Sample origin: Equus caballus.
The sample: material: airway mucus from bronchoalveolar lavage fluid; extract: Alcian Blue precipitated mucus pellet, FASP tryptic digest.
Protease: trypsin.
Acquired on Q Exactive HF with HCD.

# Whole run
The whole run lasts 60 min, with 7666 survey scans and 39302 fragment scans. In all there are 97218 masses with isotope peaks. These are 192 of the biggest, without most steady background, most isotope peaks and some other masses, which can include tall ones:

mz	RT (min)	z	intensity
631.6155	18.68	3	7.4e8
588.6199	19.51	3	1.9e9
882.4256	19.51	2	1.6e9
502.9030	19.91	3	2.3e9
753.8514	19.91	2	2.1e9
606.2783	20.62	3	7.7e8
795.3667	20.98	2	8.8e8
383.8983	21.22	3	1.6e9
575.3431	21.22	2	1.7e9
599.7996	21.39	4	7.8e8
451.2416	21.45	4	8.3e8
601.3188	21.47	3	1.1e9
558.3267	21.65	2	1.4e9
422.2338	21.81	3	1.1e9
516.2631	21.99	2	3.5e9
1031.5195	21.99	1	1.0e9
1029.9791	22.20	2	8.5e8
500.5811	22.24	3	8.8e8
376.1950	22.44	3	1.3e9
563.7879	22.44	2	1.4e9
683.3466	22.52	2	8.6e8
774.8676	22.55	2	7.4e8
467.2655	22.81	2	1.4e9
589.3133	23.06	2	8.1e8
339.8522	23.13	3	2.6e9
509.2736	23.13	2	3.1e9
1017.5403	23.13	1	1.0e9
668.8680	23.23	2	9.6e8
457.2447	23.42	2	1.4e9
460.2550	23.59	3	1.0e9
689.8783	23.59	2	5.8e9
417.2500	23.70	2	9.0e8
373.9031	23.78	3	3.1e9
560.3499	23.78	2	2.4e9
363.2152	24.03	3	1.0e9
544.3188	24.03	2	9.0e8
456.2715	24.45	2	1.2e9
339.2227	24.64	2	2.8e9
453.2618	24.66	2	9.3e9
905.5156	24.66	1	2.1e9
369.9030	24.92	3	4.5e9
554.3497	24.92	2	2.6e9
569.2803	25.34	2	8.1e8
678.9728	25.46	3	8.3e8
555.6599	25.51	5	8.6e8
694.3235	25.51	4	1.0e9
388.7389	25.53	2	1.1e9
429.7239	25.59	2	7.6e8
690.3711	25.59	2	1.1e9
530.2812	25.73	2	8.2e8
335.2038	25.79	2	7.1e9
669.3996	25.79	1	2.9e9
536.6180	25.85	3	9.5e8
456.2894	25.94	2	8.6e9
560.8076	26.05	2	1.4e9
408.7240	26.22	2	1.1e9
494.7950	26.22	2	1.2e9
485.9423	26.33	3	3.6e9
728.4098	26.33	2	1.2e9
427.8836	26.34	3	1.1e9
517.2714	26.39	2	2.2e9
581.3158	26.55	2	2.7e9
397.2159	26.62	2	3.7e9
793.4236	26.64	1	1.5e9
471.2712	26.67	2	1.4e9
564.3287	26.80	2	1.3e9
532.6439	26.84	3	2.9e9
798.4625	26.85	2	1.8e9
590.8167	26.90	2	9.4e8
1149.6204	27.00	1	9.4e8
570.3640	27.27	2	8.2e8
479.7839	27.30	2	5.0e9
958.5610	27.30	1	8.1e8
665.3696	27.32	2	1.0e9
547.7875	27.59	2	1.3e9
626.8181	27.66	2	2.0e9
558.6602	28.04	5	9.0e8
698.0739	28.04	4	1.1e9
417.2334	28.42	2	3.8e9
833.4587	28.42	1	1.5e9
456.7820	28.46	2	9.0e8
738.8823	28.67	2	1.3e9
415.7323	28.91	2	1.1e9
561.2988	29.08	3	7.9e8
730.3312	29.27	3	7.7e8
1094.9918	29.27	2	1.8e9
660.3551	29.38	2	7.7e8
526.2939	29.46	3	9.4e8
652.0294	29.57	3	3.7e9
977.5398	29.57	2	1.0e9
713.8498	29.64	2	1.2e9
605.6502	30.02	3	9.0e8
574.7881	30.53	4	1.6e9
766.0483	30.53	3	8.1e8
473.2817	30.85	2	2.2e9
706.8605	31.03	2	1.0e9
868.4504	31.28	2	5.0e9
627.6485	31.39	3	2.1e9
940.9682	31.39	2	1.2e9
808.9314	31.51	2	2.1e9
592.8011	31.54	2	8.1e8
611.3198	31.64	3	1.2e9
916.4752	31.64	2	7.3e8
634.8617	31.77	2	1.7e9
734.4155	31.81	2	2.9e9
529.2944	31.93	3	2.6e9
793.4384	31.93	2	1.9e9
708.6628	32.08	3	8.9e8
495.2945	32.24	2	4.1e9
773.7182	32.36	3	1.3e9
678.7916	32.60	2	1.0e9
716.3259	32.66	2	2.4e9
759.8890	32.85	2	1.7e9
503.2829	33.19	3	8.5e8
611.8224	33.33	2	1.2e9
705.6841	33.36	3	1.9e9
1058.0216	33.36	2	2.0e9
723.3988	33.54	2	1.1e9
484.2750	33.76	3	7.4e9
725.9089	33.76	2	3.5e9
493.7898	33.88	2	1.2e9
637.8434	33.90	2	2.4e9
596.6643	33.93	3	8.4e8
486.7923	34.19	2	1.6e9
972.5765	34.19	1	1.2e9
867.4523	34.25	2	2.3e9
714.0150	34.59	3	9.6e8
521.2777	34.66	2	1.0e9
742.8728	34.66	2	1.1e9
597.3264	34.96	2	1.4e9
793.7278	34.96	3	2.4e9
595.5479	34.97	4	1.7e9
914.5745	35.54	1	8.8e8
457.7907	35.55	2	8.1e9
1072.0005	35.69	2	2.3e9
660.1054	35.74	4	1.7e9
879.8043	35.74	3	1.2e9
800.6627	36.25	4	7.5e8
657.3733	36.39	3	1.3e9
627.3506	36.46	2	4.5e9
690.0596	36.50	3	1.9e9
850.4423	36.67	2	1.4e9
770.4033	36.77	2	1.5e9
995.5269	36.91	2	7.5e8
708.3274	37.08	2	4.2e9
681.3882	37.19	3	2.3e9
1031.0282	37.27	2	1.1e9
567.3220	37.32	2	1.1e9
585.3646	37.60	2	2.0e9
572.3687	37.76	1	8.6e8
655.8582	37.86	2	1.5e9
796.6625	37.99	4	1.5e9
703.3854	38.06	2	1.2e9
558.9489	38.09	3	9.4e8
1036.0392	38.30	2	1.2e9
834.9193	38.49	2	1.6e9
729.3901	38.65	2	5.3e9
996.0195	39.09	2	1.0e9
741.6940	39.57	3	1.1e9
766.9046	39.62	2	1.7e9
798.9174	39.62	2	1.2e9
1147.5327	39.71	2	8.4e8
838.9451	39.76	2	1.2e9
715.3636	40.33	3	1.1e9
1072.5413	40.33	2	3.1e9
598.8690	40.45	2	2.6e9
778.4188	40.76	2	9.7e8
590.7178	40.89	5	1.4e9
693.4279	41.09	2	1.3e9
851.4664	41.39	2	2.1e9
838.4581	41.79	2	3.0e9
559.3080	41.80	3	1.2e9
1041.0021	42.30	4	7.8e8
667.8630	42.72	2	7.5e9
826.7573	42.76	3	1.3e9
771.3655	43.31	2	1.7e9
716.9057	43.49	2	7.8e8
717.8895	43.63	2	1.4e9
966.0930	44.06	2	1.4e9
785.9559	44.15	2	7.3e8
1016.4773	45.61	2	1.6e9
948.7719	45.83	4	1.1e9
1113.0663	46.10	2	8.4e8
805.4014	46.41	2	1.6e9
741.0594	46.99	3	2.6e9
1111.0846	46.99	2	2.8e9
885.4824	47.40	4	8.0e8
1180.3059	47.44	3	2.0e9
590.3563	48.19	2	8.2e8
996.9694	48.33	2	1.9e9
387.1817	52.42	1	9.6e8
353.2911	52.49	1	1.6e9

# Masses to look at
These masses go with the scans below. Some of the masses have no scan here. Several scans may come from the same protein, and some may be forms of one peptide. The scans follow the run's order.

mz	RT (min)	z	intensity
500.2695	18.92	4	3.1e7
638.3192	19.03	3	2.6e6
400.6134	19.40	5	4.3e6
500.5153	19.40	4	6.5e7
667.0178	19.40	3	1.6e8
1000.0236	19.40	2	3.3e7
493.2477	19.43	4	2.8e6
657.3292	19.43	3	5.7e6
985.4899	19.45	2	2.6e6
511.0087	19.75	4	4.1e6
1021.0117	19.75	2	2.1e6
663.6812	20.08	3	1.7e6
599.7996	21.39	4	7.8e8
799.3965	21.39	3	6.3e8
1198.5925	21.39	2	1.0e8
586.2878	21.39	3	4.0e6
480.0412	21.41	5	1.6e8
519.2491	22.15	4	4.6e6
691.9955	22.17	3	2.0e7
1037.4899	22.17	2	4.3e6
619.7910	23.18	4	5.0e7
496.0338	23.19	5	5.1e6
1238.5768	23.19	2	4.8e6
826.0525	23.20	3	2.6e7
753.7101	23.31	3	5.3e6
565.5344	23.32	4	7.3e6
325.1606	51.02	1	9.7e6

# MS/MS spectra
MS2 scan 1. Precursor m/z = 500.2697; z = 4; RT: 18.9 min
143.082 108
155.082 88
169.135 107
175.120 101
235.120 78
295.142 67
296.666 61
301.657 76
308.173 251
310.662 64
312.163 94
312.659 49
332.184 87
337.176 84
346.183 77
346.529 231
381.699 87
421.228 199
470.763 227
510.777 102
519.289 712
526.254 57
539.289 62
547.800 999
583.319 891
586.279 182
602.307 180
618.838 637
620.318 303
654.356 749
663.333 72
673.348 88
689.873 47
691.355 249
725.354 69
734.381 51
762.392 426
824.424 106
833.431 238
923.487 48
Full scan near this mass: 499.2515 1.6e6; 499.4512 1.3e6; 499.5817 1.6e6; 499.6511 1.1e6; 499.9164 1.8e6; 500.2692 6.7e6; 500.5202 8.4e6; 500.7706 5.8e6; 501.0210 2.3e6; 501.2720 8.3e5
Best hit: VAHPNTAAAAGPVVRPC[Carbamidomethyl]PGR - firm
Peak identities:
ion	m/z
y1+	175.12
y5+	586.28
y7++	421.23
y8++	470.76
y9++	519.29
y9+++	346.53
y10++	547.80
y11++	583.32
y12++	618.84
y13++	654.36
y14++	689.87
b3+	308.17
b6+	620.32
b6++	310.66
b7+	691.36
b7++	346.18
b8+	762.39
b8++	381.70
b9+	833.43
y6-NH3+	725.35
y7-NH3+	824.42
y8-NH3+	923.49
y9-NH3++	510.78
y10-NH3++	539.29
b6-H2O+	602.31
b6-H2O++	301.66
b7-H2O+	673.35
b7-H2O++	337.18
int. AA	143.08
int. GP	155.08
int. HP	235.12

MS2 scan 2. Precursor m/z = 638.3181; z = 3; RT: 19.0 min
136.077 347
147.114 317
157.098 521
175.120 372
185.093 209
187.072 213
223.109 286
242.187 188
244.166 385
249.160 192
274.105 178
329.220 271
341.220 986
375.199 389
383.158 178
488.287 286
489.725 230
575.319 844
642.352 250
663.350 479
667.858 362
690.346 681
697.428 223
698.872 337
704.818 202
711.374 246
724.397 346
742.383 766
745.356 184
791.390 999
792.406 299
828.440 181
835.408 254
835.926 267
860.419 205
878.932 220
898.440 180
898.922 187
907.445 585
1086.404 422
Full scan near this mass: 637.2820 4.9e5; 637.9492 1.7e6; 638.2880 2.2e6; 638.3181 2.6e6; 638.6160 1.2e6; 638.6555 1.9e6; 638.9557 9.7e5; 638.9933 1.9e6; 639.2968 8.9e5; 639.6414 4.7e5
Best hit: VGSGESASGEAFHVEKPPK - firm
Peak identities:
ion	m/z
y1+	147.11
y2+	244.17
y3+	341.22
y6+	697.43
y12++	663.35
y13++	698.87
y14++	742.38
y17++	878.93
y18++	907.45
b2+	157.10
y18-H2O++	898.44
int. GE	187.07
int. SGE	274.11

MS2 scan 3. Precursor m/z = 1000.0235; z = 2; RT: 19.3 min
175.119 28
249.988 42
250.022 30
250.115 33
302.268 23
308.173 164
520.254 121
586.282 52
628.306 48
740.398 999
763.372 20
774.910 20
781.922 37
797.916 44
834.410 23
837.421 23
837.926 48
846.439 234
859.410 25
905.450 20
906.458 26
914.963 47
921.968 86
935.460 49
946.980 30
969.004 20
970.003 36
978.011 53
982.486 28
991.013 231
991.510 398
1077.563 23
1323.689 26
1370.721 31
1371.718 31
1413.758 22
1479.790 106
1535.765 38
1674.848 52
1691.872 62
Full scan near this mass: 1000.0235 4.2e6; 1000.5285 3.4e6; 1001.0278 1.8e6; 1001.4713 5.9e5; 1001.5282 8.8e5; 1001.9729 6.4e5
Against scan 1, the neutral mass is about 0.98 Da heavier. Recurring here: that scan's b3+, y1+ and y5+. Shifted by that mass: scan 1's b8+ to 763.37, b9+ to 834.41.
Best hit: VAHPN[Deamidated]TAAAAGPVVRPC[Carbamidomethyl]PGR - good
Peak identities:
ion	m/z
y1+	175.12
y5+	586.28
y15+	1479.79
y15++	740.40
y16++	797.92
y17+	1691.87
y17++	846.44
y18++	914.96
b3+	308.17
b5+	520.25
b8+	763.37
b9+	834.41
b10+	905.45
b15+	1413.76
y10-NH3+	1077.56
y17-NH3+	1674.85
y17-NH3++	837.93
y18-NH3++	906.46
precursor-H2O++	991.01
precursor-NH3++	991.51

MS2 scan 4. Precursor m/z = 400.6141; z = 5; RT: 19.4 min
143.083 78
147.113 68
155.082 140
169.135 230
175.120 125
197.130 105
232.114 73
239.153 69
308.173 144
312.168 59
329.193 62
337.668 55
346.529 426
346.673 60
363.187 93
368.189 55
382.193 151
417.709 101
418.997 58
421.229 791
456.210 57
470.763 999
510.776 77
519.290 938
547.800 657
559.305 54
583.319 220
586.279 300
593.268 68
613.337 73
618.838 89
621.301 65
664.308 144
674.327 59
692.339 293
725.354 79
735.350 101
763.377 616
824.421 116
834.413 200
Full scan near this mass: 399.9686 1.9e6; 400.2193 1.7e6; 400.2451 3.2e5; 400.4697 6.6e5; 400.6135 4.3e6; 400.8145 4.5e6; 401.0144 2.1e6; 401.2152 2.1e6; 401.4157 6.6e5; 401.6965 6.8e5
The same neutral mass as scan 3, in a different charge state and at about the same time. Recurring here: that scan's b3+, b8+, b9+, y1+ and y5+.
Best hit: VAHPN[Deamidated]TAAAAGPVVRPC[Carbamidomethyl]PGR - good
Peak identities:
ion	m/z
y1+	175.12
y3+	329.19
y5+	586.28
y7++	421.23
y8++	470.76
y9++	519.29
y9+++	346.53
y10++	547.80
y11++	583.32
y12++	618.84
b3+	308.17
b6+	621.30
b7+	692.34
b7++	346.67
b8+	763.38
b8++	382.19
b9+	834.41
b9++	417.71
y3-NH3+	312.17
y6-NH3+	725.35
y7-NH3+	824.42
y9-NH3++	510.78
b7-H2O+	674.33
b7-H2O++	337.67
int. AA	143.08
int. GP	155.08
int. PV-CO	169.14
int. PV	197.13
int. PN[Deamidated]TAA	456.21

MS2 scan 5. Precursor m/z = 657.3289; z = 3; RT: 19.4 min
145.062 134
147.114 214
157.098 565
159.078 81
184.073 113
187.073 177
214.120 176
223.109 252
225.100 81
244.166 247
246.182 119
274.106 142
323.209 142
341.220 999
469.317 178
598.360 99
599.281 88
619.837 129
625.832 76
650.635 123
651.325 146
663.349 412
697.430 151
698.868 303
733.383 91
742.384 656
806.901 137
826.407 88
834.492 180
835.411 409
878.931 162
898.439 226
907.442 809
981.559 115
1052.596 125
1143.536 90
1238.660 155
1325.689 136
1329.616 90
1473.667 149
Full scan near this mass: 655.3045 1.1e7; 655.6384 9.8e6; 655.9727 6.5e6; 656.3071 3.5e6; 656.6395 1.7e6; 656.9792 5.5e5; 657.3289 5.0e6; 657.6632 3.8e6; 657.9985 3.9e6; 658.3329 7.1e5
Compared with scan 2, this peptide measures about 57.03 Da heavier. The peaks in common include scan 2's y2+, y3+, y6+, y12++, y13++, y14++, y17++ and y18++.
Best hit: GVGSGESASGEAFHVEKPPK - firm
Peak identities:
ion	m/z
y1+	147.11
y2+	244.17
y3+	341.22
y4+	469.32
y5+	598.36
y6+	697.43
y7+	834.49
y8+	981.56
y9+	1052.60
y11+	1238.66
y11++	619.84
y12+	1325.69
y12++	663.35
y13++	698.87
y14++	742.38
y15++	806.90
y16++	835.41
y17++	878.93
y18++	907.44
b2+	157.10
b3+	214.12
y3-H2O+	323.21
y14-H2O++	733.38
y16-H2O++	826.41
y18-H2O++	898.44
precursor-H2O+++	651.33
int. GS	145.06
int. SA	159.08
int. GE	187.07
int. SGE	274.11

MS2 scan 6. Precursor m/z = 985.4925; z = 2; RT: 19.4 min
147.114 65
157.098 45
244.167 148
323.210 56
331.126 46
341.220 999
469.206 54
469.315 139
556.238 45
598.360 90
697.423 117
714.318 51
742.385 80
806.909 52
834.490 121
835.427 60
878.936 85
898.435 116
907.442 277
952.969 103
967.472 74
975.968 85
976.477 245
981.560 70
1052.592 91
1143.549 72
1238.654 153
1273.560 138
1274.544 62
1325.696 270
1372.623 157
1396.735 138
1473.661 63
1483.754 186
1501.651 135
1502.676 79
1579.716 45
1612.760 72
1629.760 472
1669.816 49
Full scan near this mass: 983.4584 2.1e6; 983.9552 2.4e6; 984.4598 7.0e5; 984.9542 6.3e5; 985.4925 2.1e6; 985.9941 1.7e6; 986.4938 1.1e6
The same neutral mass as scan 5, at another charge and at about the same time. The peaks in common include scan 5's y9+, y11+, y12+, y14++, y15++, y16++, y17++ and y18++.
Best hit: GVGSGESASGEAFHVEKPPK - firm
Peak identities:
ion	m/z
y1+	147.11
y2+	244.17
y3+	341.22
y4+	469.32
y5+	598.36
y6+	697.42
y7+	834.49
y8+	981.56
y9+	1052.59
y11+	1238.65
y12+	1325.70
y13+	1396.74
y14+	1483.75
y14++	742.39
y15++	806.91
y16+	1669.82
y16++	835.43
y17++	878.94
y18++	907.44
b2+	157.10
b14+	1273.56
b15+	1372.62
b16+	1501.65
b17+	1629.76
y3-H2O+	323.21
y18-H2O++	898.44
b6-H2O+	469.21
b7-H2O+	556.24
b9-H2O+	714.32
a16+	1473.66
precursor-H2O++	976.48
int. GSGE	331.13

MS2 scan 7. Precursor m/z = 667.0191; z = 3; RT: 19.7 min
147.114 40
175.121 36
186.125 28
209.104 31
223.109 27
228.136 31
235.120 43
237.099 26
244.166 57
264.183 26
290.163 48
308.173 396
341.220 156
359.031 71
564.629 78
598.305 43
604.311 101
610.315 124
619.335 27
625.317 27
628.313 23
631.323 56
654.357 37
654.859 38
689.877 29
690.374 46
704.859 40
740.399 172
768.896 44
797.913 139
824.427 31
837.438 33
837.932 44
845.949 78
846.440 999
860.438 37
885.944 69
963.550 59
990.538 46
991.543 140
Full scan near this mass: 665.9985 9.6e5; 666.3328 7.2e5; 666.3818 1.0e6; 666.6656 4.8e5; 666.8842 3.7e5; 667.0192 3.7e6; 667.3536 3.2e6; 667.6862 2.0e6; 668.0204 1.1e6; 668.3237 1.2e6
The same neutral mass as scan 3, at another charge and at about the same time. The peaks in common include scan 3's b3+, y1+, y15++, y16++ and y17++.
Best hit: VAHPN[Deamidated]TAAAAGPVVRPC[Carbamidomethyl]PGR - good
Peak identities:
ion	m/z
y1+	175.12
y13++	654.36
y14++	689.88
y15++	740.40
y16++	797.91
y17++	846.44
y17+++	564.63
y18+++	610.32
b3+	308.17
y7-NH3+	824.43
y17-H2O++	837.44
y17-NH3++	837.93
b3-H2O+	290.16
int. AH	209.10
int. HP	235.12
y13++ isotope	654.86
y14++ isotope	690.37

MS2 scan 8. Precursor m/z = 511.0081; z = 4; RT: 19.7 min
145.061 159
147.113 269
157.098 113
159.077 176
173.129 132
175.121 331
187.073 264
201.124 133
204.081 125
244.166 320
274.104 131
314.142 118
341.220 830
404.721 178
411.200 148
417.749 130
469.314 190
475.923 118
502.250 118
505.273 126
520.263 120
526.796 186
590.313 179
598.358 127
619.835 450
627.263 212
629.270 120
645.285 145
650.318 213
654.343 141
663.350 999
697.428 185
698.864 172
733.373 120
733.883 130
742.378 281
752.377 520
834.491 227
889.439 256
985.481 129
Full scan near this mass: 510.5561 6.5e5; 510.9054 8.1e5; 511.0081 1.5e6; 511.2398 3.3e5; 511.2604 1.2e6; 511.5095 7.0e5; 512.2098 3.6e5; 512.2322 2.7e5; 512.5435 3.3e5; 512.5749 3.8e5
Compared with scan 6, the neutral mass is about 71.03 Da heavier. Recurring here: scan 6's y1+, y2+, y3+, y4+, y5+, y6+, y7+ and y14++.
Best hit: AGVGSGESASGEAFHVEKPPK - firm
Peak identities:
ion	m/z
y1+	147.11
y2+	244.17
y3+	341.22
y4+	469.31
y5+	598.36
y6+	697.43
y7+	834.49
y7++	417.75
y9++	526.80
y11++	619.84
y12++	663.35
y13++	698.86
y14++	742.38
y20++	985.48
b8+	645.29
y12-H2O++	654.34
y14-H2O++	733.37
b6-H2O+	411.20
int. GS	145.06
int. GV	157.10
int. SA	159.08
int. GE	187.07
int. SGE	274.10

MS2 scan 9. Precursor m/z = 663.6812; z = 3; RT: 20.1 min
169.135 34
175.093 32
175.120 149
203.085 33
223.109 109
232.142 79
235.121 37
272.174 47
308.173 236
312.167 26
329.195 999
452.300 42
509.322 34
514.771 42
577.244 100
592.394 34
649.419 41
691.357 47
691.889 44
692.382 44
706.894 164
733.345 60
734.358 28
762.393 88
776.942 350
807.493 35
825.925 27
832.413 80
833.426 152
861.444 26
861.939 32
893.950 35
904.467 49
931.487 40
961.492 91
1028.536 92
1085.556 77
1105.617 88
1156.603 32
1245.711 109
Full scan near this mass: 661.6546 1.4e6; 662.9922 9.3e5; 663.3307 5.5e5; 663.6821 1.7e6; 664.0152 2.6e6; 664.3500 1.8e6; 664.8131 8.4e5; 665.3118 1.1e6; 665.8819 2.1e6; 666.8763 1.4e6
Compared with scan 1, this peptide measures about 9.03 Da lighter. The peaks in common include scan 1's b3+, b7+, b8+, b9+ and y1+. Shifted by that mass, divided by the ion's charge: scan 1's y5+ to 577.24, y9++ to 514.77.
Best hit: VAHPNTAAAAGPVVRPC[Trioxidation]PGR - good
Peak identities:
ion	m/z
y1+	175.12
y2+	232.14
y3+	329.20
y5+	577.24
y6+	733.35
y7+	832.41
y8+	931.49
y9+	1028.54
y9++	514.77
y10+	1085.56
y11+	1156.60
b3+	308.17
b7+	691.36
b8+	762.39
b9+	833.43
b10+	904.47
b11+	961.49
b15++	706.89
y3-NH3+	312.17
int. HP	235.12
int. PVVR	452.30

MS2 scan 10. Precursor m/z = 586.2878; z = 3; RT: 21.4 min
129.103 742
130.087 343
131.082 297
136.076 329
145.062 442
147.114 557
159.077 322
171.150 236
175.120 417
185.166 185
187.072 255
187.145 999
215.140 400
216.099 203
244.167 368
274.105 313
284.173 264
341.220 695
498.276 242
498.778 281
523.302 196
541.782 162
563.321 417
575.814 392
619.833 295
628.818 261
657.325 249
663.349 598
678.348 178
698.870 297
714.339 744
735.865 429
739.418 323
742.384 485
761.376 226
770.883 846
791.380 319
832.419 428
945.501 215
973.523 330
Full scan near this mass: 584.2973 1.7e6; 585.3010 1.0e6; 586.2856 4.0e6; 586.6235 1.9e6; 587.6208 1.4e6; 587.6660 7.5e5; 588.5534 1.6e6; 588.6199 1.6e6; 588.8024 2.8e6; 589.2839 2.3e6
Relative to scan 2, the neutral mass is about 156.09 Da lighter. Shared peaks include that scan's y1+, y2+, y3+, y12++, y13++ and y14++.
Best hit: SGESASGEAFHVEKPPK - firm
Peak identities:
ion	m/z
y1+	147.11
y2+	244.17
y3+	341.22
y11++	619.83
y12++	663.35
y13++	698.87
y14++	742.38
b2+	145.06
b3+	274.11
y1-H2O+	129.10
y1-NH3+	130.09
int. ASG	216.10

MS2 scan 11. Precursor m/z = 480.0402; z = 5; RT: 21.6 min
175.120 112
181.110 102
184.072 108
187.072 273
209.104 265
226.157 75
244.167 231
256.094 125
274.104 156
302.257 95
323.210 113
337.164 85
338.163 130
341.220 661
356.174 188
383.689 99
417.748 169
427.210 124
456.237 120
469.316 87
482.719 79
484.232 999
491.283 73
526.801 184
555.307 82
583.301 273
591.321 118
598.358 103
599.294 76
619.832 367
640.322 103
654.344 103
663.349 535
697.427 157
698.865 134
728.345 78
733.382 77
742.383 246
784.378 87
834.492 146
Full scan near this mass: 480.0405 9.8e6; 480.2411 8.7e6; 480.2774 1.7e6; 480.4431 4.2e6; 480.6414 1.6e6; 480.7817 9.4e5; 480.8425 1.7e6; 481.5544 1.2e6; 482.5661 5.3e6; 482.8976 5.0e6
Compared with scan 8, this peptide measures about 355.16 Da heavier. The peaks in common include scan 8's y6+, y7+, y7++, y9++, y11++, y12++, y13++ and y14++.
Best hit: HAFAGVGSGESASGEAFHVEKPPK - firm
Peak identities:
ion	m/z
y2+	244.17
y3+	341.22
y4+	469.32
y5+	598.36
y6+	697.43
y7+	834.49
y7++	417.75
y8++	491.28
y9++	526.80
y10++	591.32
y11++	619.83
y12++	663.35
y13++	698.87
y14++	742.38
b2+	209.10
b3+	356.17
b4+	427.21
b5+	484.23
b6+	583.30
b7+	640.32
b9+	784.38
y2-H2O+	226.16
y3-H2O+	323.21
y12-H2O++	654.34
y14-H2O++	733.38
b3-H2O+	338.16
b9-H2O++	383.69
a2+	181.11
a5+	456.24
a6+	555.31
int. GE	187.07
int. SGE-H2O	256.09
int. SGE	274.10

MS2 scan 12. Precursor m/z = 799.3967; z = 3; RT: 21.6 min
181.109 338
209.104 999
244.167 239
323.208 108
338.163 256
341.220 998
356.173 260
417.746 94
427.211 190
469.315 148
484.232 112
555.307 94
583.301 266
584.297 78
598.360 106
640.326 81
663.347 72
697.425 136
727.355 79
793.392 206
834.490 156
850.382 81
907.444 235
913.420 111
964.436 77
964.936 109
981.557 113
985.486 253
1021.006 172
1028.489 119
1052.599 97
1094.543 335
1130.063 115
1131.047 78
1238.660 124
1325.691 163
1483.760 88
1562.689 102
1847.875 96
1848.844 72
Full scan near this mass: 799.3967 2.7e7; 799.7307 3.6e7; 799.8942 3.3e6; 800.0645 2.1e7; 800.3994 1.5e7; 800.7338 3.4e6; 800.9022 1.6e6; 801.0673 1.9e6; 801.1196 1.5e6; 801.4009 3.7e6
The same neutral mass as scan 11, at another charge and at about the same time. Shared peaks include scan 11's y2+, y3+, y4+, y5+, y6+, y7+, y7++ and y12++.
Best hit: HAFAGVGSGESASGEAFHVEKPPK - firm
Peak identities:
ion	m/z
y2+	244.17
y3+	341.22
y4+	469.32
y5+	598.36
y6+	697.43
y7+	834.49
y7++	417.75
y8+	981.56
y9+	1052.60
y11+	1238.66
y12+	1325.69
y12++	663.35
y14+	1483.76
y18++	907.44
y20++	985.49
y21++	1021.01
y22++	1094.54
y23++	1130.06
b2+	209.10
b3+	356.17
b4+	427.21
b5+	484.23
b6+	583.30
b7+	640.33
b8+	727.36
b10+	913.42
b17+	1562.69
b18++	850.38
b20++	964.44
b21++	1028.49
y3-H2O+	323.21
b3-H2O+	338.16
a2+	181.11
a6+	555.31
precursor-H2O+++	793.39
b20++ isotope	964.94

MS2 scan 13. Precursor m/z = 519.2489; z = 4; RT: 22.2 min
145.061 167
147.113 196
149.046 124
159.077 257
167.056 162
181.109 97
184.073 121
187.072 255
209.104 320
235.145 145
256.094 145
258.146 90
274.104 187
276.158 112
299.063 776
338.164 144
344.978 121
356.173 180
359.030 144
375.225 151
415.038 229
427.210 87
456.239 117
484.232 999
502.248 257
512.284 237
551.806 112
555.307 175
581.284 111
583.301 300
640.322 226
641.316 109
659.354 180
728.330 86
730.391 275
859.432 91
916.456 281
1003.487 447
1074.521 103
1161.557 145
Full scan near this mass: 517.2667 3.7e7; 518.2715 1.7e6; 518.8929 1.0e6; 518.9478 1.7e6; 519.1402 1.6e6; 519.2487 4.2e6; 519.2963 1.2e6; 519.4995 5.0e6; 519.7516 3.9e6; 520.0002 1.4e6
Compared with scan 11, this peptide measures about 322.20 Da lighter. The peaks in common include scan 11's b2+, b3+, b4+, b5+, b6+ and b7+. Shifted by that mass, divided by the ion's charge: scan 11's y4+ to 147.11 (y1+ here), y5+ to 276.16 (y2+ here), y6+ to 375.23 (y3+ here), y7+ to 512.28 (y4+ here), y12++ to 502.25 (y9++ here).
Best hit: HAFAGVGSGESASGEAFHVEK - firm
Peak identities:
ion	m/z
y1+	147.11
y2+	276.16
y3+	375.23
y4+	512.28
y5+	659.35
y6+	730.39
y7+	859.43
y8+	916.46
y9+	1003.49
y9++	502.25
y10+	1074.52
y11+	1161.56
y11++	581.28
b2+	209.10
b3+	356.17
b4+	427.21
b5+	484.23
b6+	583.30
b7+	640.32
y2-H2O+	258.15
b3-H2O+	338.16
a2+	181.11
a5+	456.24
a6+	555.31
int. GS	145.06
int. SA	159.08
int. GE	187.07
int. SGE-H2O	256.09
int. SGE	274.10

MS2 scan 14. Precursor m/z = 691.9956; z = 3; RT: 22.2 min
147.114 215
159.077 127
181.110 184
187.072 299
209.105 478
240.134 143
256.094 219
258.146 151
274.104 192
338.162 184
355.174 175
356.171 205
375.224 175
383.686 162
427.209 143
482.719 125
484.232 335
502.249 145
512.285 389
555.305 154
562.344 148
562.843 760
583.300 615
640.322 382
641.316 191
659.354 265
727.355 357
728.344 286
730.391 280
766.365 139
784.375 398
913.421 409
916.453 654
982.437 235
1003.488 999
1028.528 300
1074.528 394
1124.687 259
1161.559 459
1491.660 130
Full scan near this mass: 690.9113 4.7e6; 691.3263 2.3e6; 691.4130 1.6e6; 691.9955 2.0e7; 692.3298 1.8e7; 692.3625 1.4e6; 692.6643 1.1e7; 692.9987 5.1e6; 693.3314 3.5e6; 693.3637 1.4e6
The same neutral mass as scan 13, at another charge and at about the same time. Recurring here: scan 13's y4+, y5+, y6+, y8+, y9+, y9++, y10+ and y11+.
Best hit: HAFAGVGSGESASGEAFHVEK - firm
Peak identities:
ion	m/z
y1+	147.11
y3+	375.22
y4+	512.29
y5+	659.35
y6+	730.39
y8+	916.45
y9+	1003.49
y9++	502.25
y10+	1074.53
y11+	1161.56
b2+	209.11
b3+	356.17
b4+	427.21
b5+	484.23
b6+	583.30
b7+	640.32
b8+	727.36
b9+	784.38
b10+	913.42
y2-H2O+	258.15
b3-H2O+	338.16
b8-H2O++	355.17
b9-H2O+	766.37
b9-H2O++	383.69
b11-H2O+	982.44
a2+	181.11
a6+	555.31
int. SA	159.08
int. GE	187.07
int. SGE-H2O	256.09
int. SGE	274.10

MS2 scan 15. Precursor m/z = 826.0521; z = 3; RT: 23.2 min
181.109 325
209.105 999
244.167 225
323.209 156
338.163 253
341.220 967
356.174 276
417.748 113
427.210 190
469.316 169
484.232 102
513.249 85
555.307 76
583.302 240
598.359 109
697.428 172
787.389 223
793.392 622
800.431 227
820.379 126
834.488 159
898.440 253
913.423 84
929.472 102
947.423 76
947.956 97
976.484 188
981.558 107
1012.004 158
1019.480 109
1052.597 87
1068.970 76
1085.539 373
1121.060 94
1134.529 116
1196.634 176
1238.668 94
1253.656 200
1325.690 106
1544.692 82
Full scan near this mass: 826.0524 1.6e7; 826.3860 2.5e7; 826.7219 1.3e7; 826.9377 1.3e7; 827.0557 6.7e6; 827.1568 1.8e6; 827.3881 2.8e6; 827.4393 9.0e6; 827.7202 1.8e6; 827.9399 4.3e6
Relative to scan 12, this peptide measures about 79.97 Da heavier. Shared peaks include scan 12's y5+, y6+, y7+, y7++, y8+, y9+, y11+ and y12+. Shifted by that mass, divided by the ion's charge: that scan's y18++ to 947.42, y22++ to 1134.53.
Best hit: HAFAGVGSGES[Phospho]ASGEAFHVEKPPK - good / HAFAGVGS[Phospho]GESASGEAFHVEKPPK - speculative / HAFAGVGSGESAS[Phospho]GEAFHVEKPPK - speculative
Localization is not certain.
Peak identities (top candidate):
ion	m/z
y2+	244.17
y3+	341.22
y4+	469.32
y5+	598.36
y6+	697.43
y7+	834.49
y7++	417.75
y8+	981.56
y9+	1052.60
y11+	1238.67
y12+	1325.69
y18++	947.42
y22++	1134.53
b2+	209.11
b3+	356.17
b4+	427.21
b5+	484.23
b6+	583.30
b10+	913.42
y3-H2O+	323.21
y18-H3PO4++	898.44
y20-H3PO4++	976.48
y21-H3PO4++	1012.00
y22-H3PO4++	1085.54
y23-H3PO4++	1121.06
b3-H2O+	338.16
b17-H3PO4+	1544.69
b21-H3PO4++	1019.48
a2+	181.11
a6+	555.31
precursor-H3PO4+++	793.39
precursor-NH3+++	820.38
int. FHVE	513.25

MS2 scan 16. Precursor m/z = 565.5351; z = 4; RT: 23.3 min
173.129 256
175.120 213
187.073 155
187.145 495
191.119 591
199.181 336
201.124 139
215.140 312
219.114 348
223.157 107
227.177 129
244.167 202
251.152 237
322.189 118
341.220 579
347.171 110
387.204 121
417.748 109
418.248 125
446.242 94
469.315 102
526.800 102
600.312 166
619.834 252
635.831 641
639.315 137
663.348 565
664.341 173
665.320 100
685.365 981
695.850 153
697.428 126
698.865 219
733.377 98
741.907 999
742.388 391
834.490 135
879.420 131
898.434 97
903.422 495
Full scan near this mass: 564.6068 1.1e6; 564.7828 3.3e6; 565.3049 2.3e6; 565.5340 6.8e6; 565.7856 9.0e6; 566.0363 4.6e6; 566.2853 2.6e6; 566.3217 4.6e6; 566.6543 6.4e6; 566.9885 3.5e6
Compared with scan 11, the neutral mass is about 137.05 Da lighter. The peaks in common include scan 11's y6+, y7+, y7++, y9++, y11++, y12++, y13++ and y14++. Moved by the same mass: that scan's b3+ to 219.11 (b2+ here), b5+ to 347.17 (b4+ here), b6+ to 446.24 (b5+ here).
Best hit: AFAGVGSGESASGEAFHVEKPPK - firm
Peak identities:
ion	m/z
y2+	244.17
y3+	341.22
y4+	469.32
y6+	697.43
y7+	834.49
y7++	417.75
y9++	526.80
y11++	619.83
y12++	663.35
y13++	698.87
y14++	742.39
b2+	219.11
b4+	347.17
b5+	446.24
y14-H2O++	733.38
y18-H2O++	898.43
a2+	191.12
a5+	418.25

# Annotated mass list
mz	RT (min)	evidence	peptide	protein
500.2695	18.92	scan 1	VAHPNTAAAAGPVVRPC[Carbamidomethyl]PGR	AHSG
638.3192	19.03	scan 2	VGSGESASGEAFHVEKPPK	AHSG
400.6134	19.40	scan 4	VAHPN[Deamidated]TAAAAGPVVRPC[Carbamidomethyl]PGR	AHSG
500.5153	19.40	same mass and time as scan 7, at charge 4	VAHPN[Deamidated]TAAAAGPVVRPC[Carbamidomethyl]PGR	AHSG
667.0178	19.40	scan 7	VAHPN[Deamidated]TAAAAGPVVRPC[Carbamidomethyl]PGR	AHSG
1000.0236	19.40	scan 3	VAHPN[Deamidated]TAAAAGPVVRPC[Carbamidomethyl]PGR	AHSG
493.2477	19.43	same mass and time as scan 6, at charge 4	GVGSGESASGEAFHVEKPPK	AHSG
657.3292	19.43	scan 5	GVGSGESASGEAFHVEKPPK	AHSG
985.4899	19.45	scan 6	GVGSGESASGEAFHVEKPPK	AHSG
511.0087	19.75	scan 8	AGVGSGESASGEAFHVEKPPK	AHSG
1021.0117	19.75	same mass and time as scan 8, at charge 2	AGVGSGESASGEAFHVEKPPK	AHSG
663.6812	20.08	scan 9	VAHPNTAAAAGPVVRPC[Trioxidation]PGR	AHSG
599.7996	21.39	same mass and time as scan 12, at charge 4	HAFAGVGSGESASGEAFHVEKPPK	AHSG
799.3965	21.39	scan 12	HAFAGVGSGESASGEAFHVEKPPK	AHSG
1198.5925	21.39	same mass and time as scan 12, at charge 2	HAFAGVGSGESASGEAFHVEKPPK	AHSG
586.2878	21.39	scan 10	SGESASGEAFHVEKPPK	AHSG
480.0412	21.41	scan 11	HAFAGVGSGESASGEAFHVEKPPK	AHSG
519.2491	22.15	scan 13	HAFAGVGSGESASGEAFHVEK	AHSG
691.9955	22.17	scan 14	HAFAGVGSGESASGEAFHVEK	AHSG
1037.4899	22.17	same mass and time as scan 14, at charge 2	HAFAGVGSGESASGEAFHVEK	AHSG
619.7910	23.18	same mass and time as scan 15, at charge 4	HAFAGVGSGES[Phospho]ASGEAFHVEKPPK (site uncertain)	AHSG
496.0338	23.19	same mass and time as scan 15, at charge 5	HAFAGVGSGES[Phospho]ASGEAFHVEKPPK (site uncertain)	AHSG
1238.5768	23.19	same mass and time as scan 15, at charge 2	HAFAGVGSGES[Phospho]ASGEAFHVEKPPK (site uncertain)	AHSG
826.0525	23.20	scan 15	HAFAGVGSGES[Phospho]ASGEAFHVEKPPK (site uncertain)	AHSG
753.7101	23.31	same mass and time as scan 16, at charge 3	AFAGVGSGESASGEAFHVEKPPK	AHSG
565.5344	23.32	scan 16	AFAGVGSGESASGEAFHVEKPPK	AHSG
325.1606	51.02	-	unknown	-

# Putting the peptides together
- Scans 1, 2, 3, 4, 5, 6, 7, 8, 9, 10, 11, 12, 13, 14, 15 and 16: 8 peptides of Alpha-2-HS-glycoprotein (AHSG, A0A5F5Q0V8). These scans cover residues 314-357 of its 363 residues.